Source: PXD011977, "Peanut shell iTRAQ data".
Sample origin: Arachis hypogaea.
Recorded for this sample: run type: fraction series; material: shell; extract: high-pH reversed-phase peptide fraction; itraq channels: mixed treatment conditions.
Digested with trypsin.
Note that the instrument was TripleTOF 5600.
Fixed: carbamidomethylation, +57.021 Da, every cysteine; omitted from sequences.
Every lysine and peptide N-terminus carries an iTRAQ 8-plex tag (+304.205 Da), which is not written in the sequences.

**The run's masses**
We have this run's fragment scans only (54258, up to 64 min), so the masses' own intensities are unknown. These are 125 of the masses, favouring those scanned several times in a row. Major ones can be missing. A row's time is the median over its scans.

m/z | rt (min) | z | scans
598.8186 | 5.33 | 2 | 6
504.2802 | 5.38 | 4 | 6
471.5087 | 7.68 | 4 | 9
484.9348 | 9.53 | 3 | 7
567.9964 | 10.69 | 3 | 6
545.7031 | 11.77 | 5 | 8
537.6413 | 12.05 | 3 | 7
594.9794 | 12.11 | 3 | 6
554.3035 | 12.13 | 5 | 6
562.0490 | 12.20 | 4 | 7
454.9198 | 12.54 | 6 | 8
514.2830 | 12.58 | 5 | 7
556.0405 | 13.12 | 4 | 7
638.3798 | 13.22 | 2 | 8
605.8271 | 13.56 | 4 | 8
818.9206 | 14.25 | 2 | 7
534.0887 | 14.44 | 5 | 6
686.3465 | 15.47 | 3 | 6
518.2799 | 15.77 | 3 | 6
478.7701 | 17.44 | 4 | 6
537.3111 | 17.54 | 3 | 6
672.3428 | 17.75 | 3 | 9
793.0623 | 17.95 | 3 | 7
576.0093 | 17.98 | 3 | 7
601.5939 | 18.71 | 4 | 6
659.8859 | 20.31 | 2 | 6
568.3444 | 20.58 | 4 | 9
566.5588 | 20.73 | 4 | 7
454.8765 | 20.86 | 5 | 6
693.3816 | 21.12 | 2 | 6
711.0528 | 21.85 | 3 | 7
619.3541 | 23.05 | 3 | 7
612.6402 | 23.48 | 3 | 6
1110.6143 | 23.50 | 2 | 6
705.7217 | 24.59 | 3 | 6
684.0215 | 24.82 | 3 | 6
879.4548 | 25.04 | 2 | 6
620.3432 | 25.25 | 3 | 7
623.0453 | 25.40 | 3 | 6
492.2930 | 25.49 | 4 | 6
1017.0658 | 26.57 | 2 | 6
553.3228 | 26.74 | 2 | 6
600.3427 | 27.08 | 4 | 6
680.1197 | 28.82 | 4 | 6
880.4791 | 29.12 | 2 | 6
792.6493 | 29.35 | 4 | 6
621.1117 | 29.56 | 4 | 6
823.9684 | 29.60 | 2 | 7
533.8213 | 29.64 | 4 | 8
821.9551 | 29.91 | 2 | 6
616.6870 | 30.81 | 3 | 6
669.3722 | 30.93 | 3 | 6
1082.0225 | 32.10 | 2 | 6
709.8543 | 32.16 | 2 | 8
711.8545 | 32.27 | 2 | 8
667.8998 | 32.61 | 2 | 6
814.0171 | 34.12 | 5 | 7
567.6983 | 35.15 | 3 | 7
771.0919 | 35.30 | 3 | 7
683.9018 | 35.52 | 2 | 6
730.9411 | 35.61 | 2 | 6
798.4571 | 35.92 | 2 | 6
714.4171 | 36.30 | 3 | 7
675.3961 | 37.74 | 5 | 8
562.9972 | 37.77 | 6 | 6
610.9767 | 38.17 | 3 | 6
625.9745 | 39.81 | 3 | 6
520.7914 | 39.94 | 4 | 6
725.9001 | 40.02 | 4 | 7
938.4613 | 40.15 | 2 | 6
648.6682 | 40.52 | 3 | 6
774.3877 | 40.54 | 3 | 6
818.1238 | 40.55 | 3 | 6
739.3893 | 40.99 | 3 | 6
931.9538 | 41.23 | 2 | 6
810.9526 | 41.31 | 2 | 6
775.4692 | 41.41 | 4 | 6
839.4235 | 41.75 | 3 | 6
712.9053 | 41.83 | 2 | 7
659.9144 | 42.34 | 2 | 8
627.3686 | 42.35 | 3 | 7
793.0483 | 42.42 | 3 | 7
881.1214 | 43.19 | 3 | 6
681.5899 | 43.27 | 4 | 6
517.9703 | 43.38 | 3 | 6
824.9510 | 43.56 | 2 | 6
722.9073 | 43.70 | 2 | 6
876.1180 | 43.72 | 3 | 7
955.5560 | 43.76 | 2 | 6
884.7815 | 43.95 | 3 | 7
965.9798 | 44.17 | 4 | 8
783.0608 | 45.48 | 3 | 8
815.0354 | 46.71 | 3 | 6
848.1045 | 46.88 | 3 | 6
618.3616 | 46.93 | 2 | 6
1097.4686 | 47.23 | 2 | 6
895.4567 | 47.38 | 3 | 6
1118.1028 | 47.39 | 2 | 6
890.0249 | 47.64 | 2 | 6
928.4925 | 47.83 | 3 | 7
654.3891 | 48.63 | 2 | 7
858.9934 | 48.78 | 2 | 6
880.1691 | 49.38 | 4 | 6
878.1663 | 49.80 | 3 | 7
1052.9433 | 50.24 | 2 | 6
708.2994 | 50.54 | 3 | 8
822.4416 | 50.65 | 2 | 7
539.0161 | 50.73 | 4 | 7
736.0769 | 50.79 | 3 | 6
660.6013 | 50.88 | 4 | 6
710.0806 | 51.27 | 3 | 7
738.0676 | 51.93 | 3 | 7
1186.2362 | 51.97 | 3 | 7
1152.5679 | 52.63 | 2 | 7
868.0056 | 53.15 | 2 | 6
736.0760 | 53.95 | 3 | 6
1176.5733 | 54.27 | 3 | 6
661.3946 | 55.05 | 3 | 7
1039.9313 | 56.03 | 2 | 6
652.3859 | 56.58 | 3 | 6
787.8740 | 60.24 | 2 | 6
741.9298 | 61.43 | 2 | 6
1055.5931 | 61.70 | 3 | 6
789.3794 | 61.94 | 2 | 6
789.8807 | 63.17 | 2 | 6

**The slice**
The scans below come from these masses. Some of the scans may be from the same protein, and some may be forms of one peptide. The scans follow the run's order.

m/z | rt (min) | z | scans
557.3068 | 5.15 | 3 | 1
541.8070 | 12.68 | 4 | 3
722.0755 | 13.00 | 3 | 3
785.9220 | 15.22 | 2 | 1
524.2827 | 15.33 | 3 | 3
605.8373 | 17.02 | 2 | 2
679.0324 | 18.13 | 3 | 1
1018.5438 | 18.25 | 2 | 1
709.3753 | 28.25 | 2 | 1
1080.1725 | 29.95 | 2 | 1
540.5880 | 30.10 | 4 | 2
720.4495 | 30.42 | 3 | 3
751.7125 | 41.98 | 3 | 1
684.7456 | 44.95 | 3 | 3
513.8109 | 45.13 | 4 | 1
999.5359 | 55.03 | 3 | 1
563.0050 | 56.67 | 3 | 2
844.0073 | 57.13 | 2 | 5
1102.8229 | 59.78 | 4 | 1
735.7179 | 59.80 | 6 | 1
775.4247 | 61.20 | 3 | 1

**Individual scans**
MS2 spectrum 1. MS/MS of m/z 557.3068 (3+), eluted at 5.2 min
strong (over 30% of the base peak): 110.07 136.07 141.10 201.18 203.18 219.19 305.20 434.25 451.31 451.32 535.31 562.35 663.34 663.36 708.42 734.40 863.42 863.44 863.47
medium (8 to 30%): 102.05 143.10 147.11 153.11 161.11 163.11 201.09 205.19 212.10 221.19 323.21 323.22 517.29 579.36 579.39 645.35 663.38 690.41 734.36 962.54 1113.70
Sequence: ETQAEVEQK
Confidence in the match: high, 90%
From: ATP synthase subunit b (Ahy_A08g040898, A0A445C0Y5)
Labelled peaks:
102.05 imm(E)
434.25 b1
451.32 y1
517.29 b2-18
535.31 b2
562.35 y2-17
579.39 y2
645.35 b3-18
663.36 b3
690.41 y3-18
708.42 y3
734.40 b4
863.44 b5

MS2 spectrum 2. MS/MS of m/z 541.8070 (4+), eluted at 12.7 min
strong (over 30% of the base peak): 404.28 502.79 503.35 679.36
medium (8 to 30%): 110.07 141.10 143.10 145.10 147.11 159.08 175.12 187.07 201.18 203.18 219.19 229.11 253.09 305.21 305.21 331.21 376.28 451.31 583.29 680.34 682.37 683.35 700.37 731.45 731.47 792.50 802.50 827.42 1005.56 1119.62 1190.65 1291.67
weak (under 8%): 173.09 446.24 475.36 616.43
Sequence: VVIDAATADPDGQKR
Confidence in the match: very high, 99%
From: ATP citrate synthase (Ahy_A05g025243, A0A445D8E6)
Labelled peaks:
159.08 int(DA-28)
173.09 int(AT)
175.12 y1
187.07 int(DA)
305.21 intact tag
376.28 a1
404.28 b1
475.36 a2
502.79 y6^2
503.35 b2
616.43 b3
731.45 b4
792.50 y4
802.50 b5
1190.65 y8
1291.67 y9

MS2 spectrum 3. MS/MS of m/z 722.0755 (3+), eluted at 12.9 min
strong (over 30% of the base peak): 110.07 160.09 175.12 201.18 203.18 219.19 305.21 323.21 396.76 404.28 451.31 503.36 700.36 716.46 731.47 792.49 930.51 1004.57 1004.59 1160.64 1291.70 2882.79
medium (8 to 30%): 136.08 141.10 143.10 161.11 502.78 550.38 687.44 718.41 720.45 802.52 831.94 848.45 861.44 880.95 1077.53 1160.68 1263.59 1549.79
Same neutral mass as scan 2, at another charge and at about the same time. Recurring here: scan 2's b1, b2, y1 and y4.
Sequence: VVIDAATADPDGQKR
Confidence in the match: very high, 99%
From: ATP citrate synthase (Ahy_A05g025243, A0A445D8E6)
Labelled peaks:
175.12 y1
396.76 y4^2
404.28 b1
503.36 b2
731.47 b4
792.49 y4
1004.57 y6
1160.64 b9
1291.70 y9

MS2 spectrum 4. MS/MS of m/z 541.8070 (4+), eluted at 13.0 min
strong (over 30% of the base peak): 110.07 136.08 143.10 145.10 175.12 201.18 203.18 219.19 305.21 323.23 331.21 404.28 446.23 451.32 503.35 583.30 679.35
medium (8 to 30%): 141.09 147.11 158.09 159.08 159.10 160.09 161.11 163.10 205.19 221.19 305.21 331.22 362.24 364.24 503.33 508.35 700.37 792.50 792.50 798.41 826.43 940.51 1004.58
Same precursor as scan 2 and at about the same time. Recurring here: scan 2's b1, b2, y1 and y4.
Sequence: VVIDAATADPDGQKR
Confidence in the match: high, 90%
From: ATP citrate synthase (Ahy_A05g025243, A0A445D8E6)
Labelled peaks:
158.09 y1-17
175.12 y1
305.21 intact tag
404.28 b1
503.35 b2
792.50 y4
1004.58 y6

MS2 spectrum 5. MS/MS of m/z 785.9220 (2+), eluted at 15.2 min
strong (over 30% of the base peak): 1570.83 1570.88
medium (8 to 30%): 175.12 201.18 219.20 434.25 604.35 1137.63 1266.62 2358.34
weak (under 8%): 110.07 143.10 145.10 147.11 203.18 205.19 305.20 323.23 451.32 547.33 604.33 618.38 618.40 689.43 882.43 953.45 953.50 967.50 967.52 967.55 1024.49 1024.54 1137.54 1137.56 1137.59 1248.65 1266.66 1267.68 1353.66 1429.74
Sequence: EIAAYDIQTSR
Confidence in the match: very high, 99%
From: Ubiquitin thioesterase OTU (Ahy_A07g031298, A0A445C3I8)
Labelled peaks:
175.12 y1
434.25 b1
547.33 b2
604.35 y5
618.38 b3
882.43 y7
967.50 b6
1024.49 y9
1137.59 y10
1570.83 precursor

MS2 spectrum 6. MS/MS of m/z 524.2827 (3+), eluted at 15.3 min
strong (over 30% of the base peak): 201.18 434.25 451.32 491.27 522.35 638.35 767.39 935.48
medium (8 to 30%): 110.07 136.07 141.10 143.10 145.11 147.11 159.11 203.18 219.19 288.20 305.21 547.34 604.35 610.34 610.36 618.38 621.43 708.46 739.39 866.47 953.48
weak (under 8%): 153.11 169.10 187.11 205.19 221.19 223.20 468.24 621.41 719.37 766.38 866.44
The same neutral mass as scan 5, in a different charge state and at about the same time. Shared peaks include that scan's b1, b2, b3 and y5.
Sequence: EIAAYDIQTSR
Confidence in the match: very high, 99%
From: Ubiquitin thioesterase OTU (Ahy_A07g031298, A0A445C3I8)
Labelled peaks:
136.07 imm(Y)
434.25 b1
468.24 y8-18^2
547.34 b2
604.35 y5
618.38 b3
719.37 y6
953.48 y8

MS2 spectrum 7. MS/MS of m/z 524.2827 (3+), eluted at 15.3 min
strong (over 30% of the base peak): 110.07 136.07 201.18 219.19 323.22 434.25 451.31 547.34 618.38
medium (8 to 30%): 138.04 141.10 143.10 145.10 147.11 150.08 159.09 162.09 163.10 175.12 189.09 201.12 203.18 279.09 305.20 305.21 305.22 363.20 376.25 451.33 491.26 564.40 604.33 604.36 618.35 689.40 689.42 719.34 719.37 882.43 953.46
The same precursor as scan 6 and at about the same time. Recurring here: scan 6's b1, b2, b3, y6 and y8.
Sequence: EIAAYDIQTSR
Confidence in the match: very high, 99%
From: Ubiquitin thioesterase OTU (Ahy_A07g031298, A0A445C3I8)
Labelled peaks:
136.07 imm(Y)
175.12 y1
189.09 int(TS)
363.20 y3
434.25 b1
491.26 y4
547.34 b2
604.33 y5
618.38 b3
689.42 b4
719.37 y6
882.43 y7
953.46 y8

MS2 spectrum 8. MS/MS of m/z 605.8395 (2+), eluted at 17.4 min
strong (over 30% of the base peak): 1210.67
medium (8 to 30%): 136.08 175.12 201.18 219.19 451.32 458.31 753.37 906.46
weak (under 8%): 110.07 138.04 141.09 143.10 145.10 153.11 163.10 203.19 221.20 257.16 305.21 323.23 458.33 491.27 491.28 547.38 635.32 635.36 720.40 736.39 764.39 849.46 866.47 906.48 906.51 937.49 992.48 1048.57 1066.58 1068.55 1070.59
Sequence: GEFDLAVR
Confidence in the match: very high, 99%
From: Exocyst complex component SEC5 (Ahy_B09g099205, A0A444XT48)
Labelled peaks:
175.12 y1
257.16 y2-17
305.21 intact tag
458.31 y4
491.28 b2
720.40 y6
753.37 b4
849.46 y7
866.47 b5
937.49 b6
1210.67 precursor

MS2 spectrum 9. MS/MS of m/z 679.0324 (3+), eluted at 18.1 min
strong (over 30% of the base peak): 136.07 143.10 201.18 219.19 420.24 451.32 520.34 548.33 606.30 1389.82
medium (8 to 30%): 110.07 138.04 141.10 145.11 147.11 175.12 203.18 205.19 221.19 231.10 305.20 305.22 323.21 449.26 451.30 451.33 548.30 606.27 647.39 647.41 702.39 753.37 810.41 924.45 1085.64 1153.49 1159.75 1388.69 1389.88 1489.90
Sequence: SGVVPPNYSQAEEVVR
Confidence in the match: high, 90%
From: Protein DEFECTIVE IN MERISTEM SILENCING (Ahy_B06g081483, A0A444YL44)
Labelled peaks:
136.07 imm(Y)
175.12 y1
305.22 intact tag
449.26 b2
520.34 a3
548.33 b3
647.41 b4
702.39 y6
1388.69 y12

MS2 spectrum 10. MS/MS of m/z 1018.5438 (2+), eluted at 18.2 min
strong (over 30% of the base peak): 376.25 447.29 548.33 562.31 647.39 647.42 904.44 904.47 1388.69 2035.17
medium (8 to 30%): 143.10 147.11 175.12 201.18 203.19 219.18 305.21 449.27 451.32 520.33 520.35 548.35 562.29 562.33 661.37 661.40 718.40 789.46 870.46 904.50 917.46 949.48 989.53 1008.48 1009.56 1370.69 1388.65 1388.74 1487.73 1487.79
Sequence: SGVVPPNYSQAEEVVR as its M+1 isotope
Confidence in the match: moderate, 80%
Alternative assignments: another sequence or form (very low, 20%)
From: Protein DEFECTIVE IN MERISTEM SILENCING (Ahy_B06g081483, A0A444YL44), if the peptide is right
Labelled peaks:
175.12 y1
449.27 b2
520.33 a3
548.33 b3
647.39 b4
917.46 y8
1370.69 y12-18
1388.69 y12
1487.73 y13

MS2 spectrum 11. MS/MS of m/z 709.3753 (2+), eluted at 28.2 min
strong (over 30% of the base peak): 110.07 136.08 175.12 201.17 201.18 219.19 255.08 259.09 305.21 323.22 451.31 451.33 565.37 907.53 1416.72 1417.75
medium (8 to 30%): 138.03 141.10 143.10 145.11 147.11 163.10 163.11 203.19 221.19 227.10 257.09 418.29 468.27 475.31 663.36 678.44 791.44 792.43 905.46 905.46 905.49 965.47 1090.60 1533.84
Sequence: not identified

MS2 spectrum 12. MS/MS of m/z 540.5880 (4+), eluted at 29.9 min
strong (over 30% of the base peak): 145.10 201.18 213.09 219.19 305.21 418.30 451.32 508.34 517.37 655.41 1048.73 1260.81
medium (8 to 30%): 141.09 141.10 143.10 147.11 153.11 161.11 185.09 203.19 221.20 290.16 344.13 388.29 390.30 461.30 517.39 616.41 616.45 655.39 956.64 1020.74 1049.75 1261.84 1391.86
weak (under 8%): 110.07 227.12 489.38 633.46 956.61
Sequence: LVVKPDMLFGK
Confidence in the match: very high, 99%
From: ATP citrate synthase (Ahy_A05g025243, A0A445D8E6)
Labelled peaks:
213.09 int(PD)
305.21 intact tag
344.13 int(PDM)
390.30 a1
418.30 b1
451.32 y1
508.34 y2
517.37 b2
655.41 y3
1020.74 a4
1048.73 b4
1260.81 b6
1391.86 b7

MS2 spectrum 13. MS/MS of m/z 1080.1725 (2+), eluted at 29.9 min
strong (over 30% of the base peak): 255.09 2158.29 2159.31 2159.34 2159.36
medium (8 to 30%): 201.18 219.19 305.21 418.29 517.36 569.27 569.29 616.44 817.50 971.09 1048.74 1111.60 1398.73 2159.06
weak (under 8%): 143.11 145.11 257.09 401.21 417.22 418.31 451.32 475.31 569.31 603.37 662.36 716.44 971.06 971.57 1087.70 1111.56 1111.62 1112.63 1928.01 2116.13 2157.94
The same neutral mass as scan 12, at another charge and at about the same time. The peaks in common include scan 12's b1, b2, b4 and y1.
Sequence: LVVKPDMLFGK
Confidence in the match: high, 90%
From: ATP citrate synthase (Ahy_A05g025243, A0A445D8E6)
Labelled peaks:
418.31 b1
451.32 y1
517.36 b2
616.44 b3
817.50 b9-18^2
1048.74 b4
1111.62 y7
1112.63 y7 isotope
2159.36 precursor

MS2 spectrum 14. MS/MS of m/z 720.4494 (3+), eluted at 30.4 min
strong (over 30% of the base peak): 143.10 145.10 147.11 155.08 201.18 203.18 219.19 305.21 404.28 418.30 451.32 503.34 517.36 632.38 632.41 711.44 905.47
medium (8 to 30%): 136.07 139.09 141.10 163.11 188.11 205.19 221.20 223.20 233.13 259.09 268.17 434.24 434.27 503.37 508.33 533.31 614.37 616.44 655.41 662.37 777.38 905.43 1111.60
The same neutral mass as scan 12, at another charge and at about the same time. Recurring here: that scan's b1, b2, y1, y2 and y3.
Sequence: LVVKPDMLFGK
Confidence in the match: very high, 99%
From: ATP citrate synthase (Ahy_A05g025243, A0A445D8E6)
Labelled peaks:
418.30 b1
451.32 y1
508.33 y2
517.36 b2
655.41 y3
1111.60 y7

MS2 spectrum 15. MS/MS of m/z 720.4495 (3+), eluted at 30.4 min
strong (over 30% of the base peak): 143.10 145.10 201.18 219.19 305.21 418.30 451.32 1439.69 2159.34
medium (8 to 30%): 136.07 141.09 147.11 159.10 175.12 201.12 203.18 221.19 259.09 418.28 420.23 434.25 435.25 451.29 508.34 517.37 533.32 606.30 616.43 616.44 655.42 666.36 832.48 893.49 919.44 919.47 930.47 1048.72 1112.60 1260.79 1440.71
The same precursor as scan 14 and at about the same time. Recurring here: that scan's b1, b2, y1, y2 and y3.
Sequence: LVVKPDMLFGK
Confidence in the match: very high, 99%
From: ATP citrate synthase (Ahy_A05g025243, A0A445D8E6)
Labelled peaks:
418.30 b1
451.32 y1
508.34 y2
517.37 b2
616.43 b3
655.42 y3
1048.72 b4
1260.79 b6
2159.34 precursor

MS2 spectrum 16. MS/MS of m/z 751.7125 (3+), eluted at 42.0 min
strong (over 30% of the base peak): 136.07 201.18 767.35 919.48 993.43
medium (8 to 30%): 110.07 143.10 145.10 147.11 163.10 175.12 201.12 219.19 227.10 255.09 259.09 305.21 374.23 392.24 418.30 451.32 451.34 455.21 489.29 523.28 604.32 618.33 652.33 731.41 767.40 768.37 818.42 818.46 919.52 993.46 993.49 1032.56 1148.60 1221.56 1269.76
Sequence: SMEDPEIDLTSLENTVR
Confidence in the match: very high, 99%
From: Exocyst complex component SEC5 (Ahy_B09g099205, A0A444XT48)
Labelled peaks:
175.12 y1
305.21 intact tag
392.24 b1
455.21 int(DPEI)
489.29 y4
523.28 b2
618.33 y5
652.33 b3
731.41 y6
767.35 b4
919.48 y8
993.46 b6
1032.56 y9
1221.56 b8

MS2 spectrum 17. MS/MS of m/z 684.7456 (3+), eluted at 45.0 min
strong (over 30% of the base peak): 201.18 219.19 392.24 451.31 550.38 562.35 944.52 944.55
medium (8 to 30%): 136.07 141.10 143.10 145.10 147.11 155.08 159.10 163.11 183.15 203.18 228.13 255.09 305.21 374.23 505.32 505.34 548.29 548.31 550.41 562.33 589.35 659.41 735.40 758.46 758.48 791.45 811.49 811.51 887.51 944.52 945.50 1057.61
Sequence: SIGPVEGLALNFVK
Confidence in the match: very high, 99%
From: Ubiquitin thioesterase OTU (Ahy_A07g031298, A0A445C3I8)
Labelled peaks:
392.24 b1
451.31 y1
505.32 b2
550.38 y2
562.35 b3
659.41 b4
758.46 b5
811.51 y4
887.51 b6
944.52 b7
1057.61 b8

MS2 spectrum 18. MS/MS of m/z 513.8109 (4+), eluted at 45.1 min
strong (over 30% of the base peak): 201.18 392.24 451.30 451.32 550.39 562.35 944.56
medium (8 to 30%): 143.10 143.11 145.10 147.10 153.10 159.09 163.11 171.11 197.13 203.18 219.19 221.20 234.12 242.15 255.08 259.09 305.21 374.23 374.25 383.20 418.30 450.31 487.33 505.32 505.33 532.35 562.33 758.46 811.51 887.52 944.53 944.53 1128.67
Same neutral mass as scan 17, in a different charge state and at about the same time. Recurring here: scan 17's b2, b3, b5, b6, b7, y1, y2 and y4.
Sequence: SIGPVEGLALNFVK
Confidence in the match: very high, 99%
From: Ubiquitin thioesterase OTU (Ahy_A07g031298, A0A445C3I8)
Labelled peaks:
171.11 int(IG)
242.15 int(GLA)
392.24 b1
451.32 y1
487.33 b2-18
505.33 b2
550.39 y2
562.35 b3
758.46 b5
811.51 y4
887.52 b6
944.53 b7
1128.67 b9

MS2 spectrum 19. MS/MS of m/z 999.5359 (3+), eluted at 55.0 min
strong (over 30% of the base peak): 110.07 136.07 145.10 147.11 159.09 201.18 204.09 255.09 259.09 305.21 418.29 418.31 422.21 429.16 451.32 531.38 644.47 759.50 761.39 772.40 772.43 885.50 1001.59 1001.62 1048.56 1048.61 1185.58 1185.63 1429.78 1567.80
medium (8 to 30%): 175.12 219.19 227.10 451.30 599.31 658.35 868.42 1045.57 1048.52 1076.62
Sequence: LLLDLEPESDPVWHYLNIQNQR
Confidence in the match: high, 90%
From: Exocyst complex component SEC5 (Ahy_B09g099205, A0A444XT48)
Labelled peaks:
110.07 imm(H)
136.07 imm(Y)
159.09 imm(W)
175.12 y1
227.10 int(EP)
531.38 b2
644.47 b3
759.50 b4
772.40 y6
885.50 y7
1001.62 b6
1048.56 y8
1185.63 y9
1429.78 b10
1567.80 y12

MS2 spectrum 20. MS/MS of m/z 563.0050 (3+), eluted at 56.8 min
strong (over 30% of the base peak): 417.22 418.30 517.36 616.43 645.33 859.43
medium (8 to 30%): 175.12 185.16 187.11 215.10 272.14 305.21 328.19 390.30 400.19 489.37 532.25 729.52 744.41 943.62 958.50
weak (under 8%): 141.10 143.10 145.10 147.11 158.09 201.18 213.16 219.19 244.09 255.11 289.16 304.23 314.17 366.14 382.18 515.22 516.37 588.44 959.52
Sequence: LVVIVDVIDQNR
Confidence in the match: very high, 99%
From: Large ribosomal subunit protein eL14 domain-containing protein (Ahy_B06g080168, A0A444YH83)
Labelled peaks:
158.09 y1-17
175.12 y1
185.16 int(VI-28)
187.11 int(VD-28)
213.16 int(VI)
215.10 int(VD)
272.14 y2-17
289.16 y2
314.17 y5-18^2
328.19 int(IVD)
390.30 a1
400.19 y3-17
417.22 y3
418.30 b1
489.37 a2
515.22 y4-17
517.36 b2
532.25 y4
588.44 a3
616.43 b3
645.33 y5
729.52 b4
744.41 y6
859.43 y7
943.62 b6
958.50 y8

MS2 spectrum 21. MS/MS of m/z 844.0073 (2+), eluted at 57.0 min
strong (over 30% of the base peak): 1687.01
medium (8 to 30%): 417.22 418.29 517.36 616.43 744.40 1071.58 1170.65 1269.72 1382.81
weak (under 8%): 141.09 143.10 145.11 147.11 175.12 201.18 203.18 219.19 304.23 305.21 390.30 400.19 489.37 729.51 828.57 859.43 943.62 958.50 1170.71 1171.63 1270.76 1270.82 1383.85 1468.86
Same neutral mass as scan 20, at another charge and at about the same time. Recurring here: that scan's b3, b4, b6, y1, y3, y6, y7 and y8.
Sequence: LVVIVDVIDQNR
Confidence in the match: very high, 99%
From: Large ribosomal subunit protein eL14 domain-containing protein (Ahy_B06g080168, A0A444YH83)
Labelled peaks:
175.12 y1
305.21 intact tag
390.30 a1
400.19 y3-17
417.22 y3
418.29 b1
489.37 a2
517.36 b2
616.43 b3
729.51 b4
744.40 y6
828.57 b5
859.43 y7
943.62 b6
958.50 y8
1071.58 y9
1170.65 y10
1269.72 y11
1270.82 b9
1687.01 precursor

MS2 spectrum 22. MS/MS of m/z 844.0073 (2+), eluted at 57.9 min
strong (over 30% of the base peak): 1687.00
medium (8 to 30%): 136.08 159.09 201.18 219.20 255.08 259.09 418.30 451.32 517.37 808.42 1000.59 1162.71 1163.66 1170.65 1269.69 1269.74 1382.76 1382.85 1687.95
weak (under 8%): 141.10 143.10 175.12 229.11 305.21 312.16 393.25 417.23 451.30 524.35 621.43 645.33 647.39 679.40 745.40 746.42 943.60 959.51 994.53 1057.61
Same precursor as scan 21. Shared peaks include scan 21's b1, b2, b6, y1 and y10.
Sequence: LVVIVDVIDQNR
Confidence in the match: high, 90%
From: Large ribosomal subunit protein eL14 domain-containing protein (Ahy_B06g080168, A0A444YH83)
Labelled peaks:
175.12 y1
305.21 intact tag
418.30 b1
517.37 b2
645.33 y5
943.60 b6
1170.65 y10
1687.00 precursor

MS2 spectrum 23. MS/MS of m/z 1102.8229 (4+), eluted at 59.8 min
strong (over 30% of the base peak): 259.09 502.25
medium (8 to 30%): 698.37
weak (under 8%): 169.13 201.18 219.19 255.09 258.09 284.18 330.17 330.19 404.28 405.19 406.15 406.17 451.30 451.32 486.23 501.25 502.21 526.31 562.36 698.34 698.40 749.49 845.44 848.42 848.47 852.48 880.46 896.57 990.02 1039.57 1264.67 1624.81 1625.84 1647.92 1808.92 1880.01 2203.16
Sequence: VMLIYDGLHYDALAVSPFEGAPEDFDQTIFAVQK
Confidence in the match: high, 90%
From: Ubiquitin thioesterase OTU (Ahy_A07g031298, A0A445C3I8)
Labelled peaks:
404.28 b1
451.32 y1
562.36 y2-17
749.49 y4
848.42 b12^2
896.57 y5
990.02 b15^2
1039.57 b6
1624.81 b11
1808.92 b13
1880.01 b14

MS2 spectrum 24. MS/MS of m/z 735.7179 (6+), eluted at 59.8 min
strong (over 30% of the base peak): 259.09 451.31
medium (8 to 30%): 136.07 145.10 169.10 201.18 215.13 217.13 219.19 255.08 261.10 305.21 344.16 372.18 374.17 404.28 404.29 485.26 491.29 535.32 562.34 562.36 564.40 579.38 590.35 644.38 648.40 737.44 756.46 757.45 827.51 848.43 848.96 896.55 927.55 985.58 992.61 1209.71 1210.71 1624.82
Sequence: VMLIYDGLHYDALAVSPFEGAPEDFDQTIFAVQK as its M+1 isotope
Confidence in the match: low, 55%
Alternative assignments: another sequence or form (low, 45%)
From: Ubiquitin thioesterase OTU (Ahy_A07g031298, A0A445C3I8), if the peptide is right
Labelled peaks:
136.07 imm(Y)
305.21 intact tag
404.28 b1
451.31 y1
535.32 b2
562.34 y2-17
579.38 y2
648.40 b3
848.43 b12^2
896.55 y5
992.61 y6-17
1624.82 b11

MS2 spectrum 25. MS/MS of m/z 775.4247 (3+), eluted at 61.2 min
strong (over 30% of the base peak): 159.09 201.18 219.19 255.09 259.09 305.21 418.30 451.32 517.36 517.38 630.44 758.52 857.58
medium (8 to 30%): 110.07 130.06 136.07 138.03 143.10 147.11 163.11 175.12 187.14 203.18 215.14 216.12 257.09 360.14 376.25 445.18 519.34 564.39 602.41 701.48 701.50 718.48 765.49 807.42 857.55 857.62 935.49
Sequence: IIVQCPNQMPSGMIK
Confidence in the match: very low, 30%
Alternative assignments: another sequence or form (moderate, 70%)
From: NADH dehydrogenase [ubiquinone] iron-sulfur protein 2 (nad7, A0A8F2YV05), if the peptide is right
Labelled peaks:
305.21 intact tag
418.30 b1
451.32 y1
630.44 b3
758.52 b4

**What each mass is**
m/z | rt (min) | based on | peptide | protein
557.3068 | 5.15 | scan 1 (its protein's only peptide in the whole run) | ETQAEVEQK | ATP synthase subunit b (A0A445C0Y5) (rests on one peptide)
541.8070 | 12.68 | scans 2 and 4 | VVIDAATADPDGQKR | ATP citrate synthase (A0A445D8E6)
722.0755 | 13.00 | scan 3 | VVIDAATADPDGQKR | ATP citrate synthase (A0A445D8E6)
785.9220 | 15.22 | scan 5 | EIAAYDIQTSR | Ubiquitin thioesterase OTU (A0A445C3I8)
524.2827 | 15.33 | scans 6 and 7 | EIAAYDIQTSR | Ubiquitin thioesterase OTU (A0A445C3I8)
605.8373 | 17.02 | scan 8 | GEFDLAVR | Exocyst complex component SEC5 (A0A444XT48)
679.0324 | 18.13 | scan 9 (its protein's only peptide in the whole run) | SGVVPPNYSQAEEVVR | Protein DEFECTIVE IN MERISTEM SILENCING (A0A444YL44) (rests on one peptide)
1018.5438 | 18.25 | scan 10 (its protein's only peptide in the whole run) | SGVVPPNYSQAEEVVR as its M+1 isotope (uncertain) | Protein DEFECTIVE IN MERISTEM SILENCING (A0A444YL44), if the peptide is right (rests on one peptide)
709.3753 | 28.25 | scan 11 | unknown | -
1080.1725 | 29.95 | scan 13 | LVVKPDMLFGK | ATP citrate synthase (A0A445D8E6)
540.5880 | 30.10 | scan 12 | LVVKPDMLFGK | ATP citrate synthase (A0A445D8E6)
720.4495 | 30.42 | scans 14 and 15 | LVVKPDMLFGK | ATP citrate synthase (A0A445D8E6)
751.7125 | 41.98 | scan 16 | SMEDPEIDLTSLENTVR | Exocyst complex component SEC5 (A0A444XT48)
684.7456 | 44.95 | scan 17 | SIGPVEGLALNFVK | Ubiquitin thioesterase OTU (A0A445C3I8)
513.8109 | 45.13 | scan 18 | SIGPVEGLALNFVK | Ubiquitin thioesterase OTU (A0A445C3I8)
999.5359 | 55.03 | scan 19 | LLLDLEPESDPVWHYLNIQNQR | Exocyst complex component SEC5 (A0A444XT48)
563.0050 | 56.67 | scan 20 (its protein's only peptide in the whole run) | LVVIVDVIDQNR | Large ribosomal subunit protein eL14 domain-containing protein (A0A444YH83) (rests on one peptide)
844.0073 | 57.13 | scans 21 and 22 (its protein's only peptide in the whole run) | LVVIVDVIDQNR | Large ribosomal subunit protein eL14 domain-containing protein (A0A444YH83) (rests on one peptide)
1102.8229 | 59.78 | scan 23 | VMLIYDGLHYDALAVSPFEGAPEDFDQTIFAVQK | Ubiquitin thioesterase OTU (A0A445C3I8)
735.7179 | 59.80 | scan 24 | VMLIYDGLHYDALAVSPFEGAPEDFDQTIFAVQK as its M+1 isotope (uncertain) | Ubiquitin thioesterase OTU (A0A445C3I8), if the peptide is right
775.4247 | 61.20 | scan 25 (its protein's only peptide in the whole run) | IIVQCPNQMPSGMIK (only a guess) | nad7, if the peptide is right (rests on one peptide)

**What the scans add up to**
- Scans 2, 3, 4, 12, 13, 14 and 15: 2 peptides of ATP citrate synthase (Ahy_A05g025243, A0A445D8E6). These scans cover residues 64-74 and 328-342 of its 432 residues.
- Scans 5, 6, 7, 17, 18 and 23: 3 peptides of Ubiquitin thioesterase OTU (Ahy_A07g031298, A0A445C3I8). These scans cover residues 116-126, 140-173 and 176-189 of its 236 residues. Scan 24 may belong here too.
- Scans 8, 16 and 19: 3 peptides of Exocyst complex component SEC5 (Ahy_B09g099205, A0A444XT48). These scans cover residues 344-351 and 391-429 of its 1030 residues.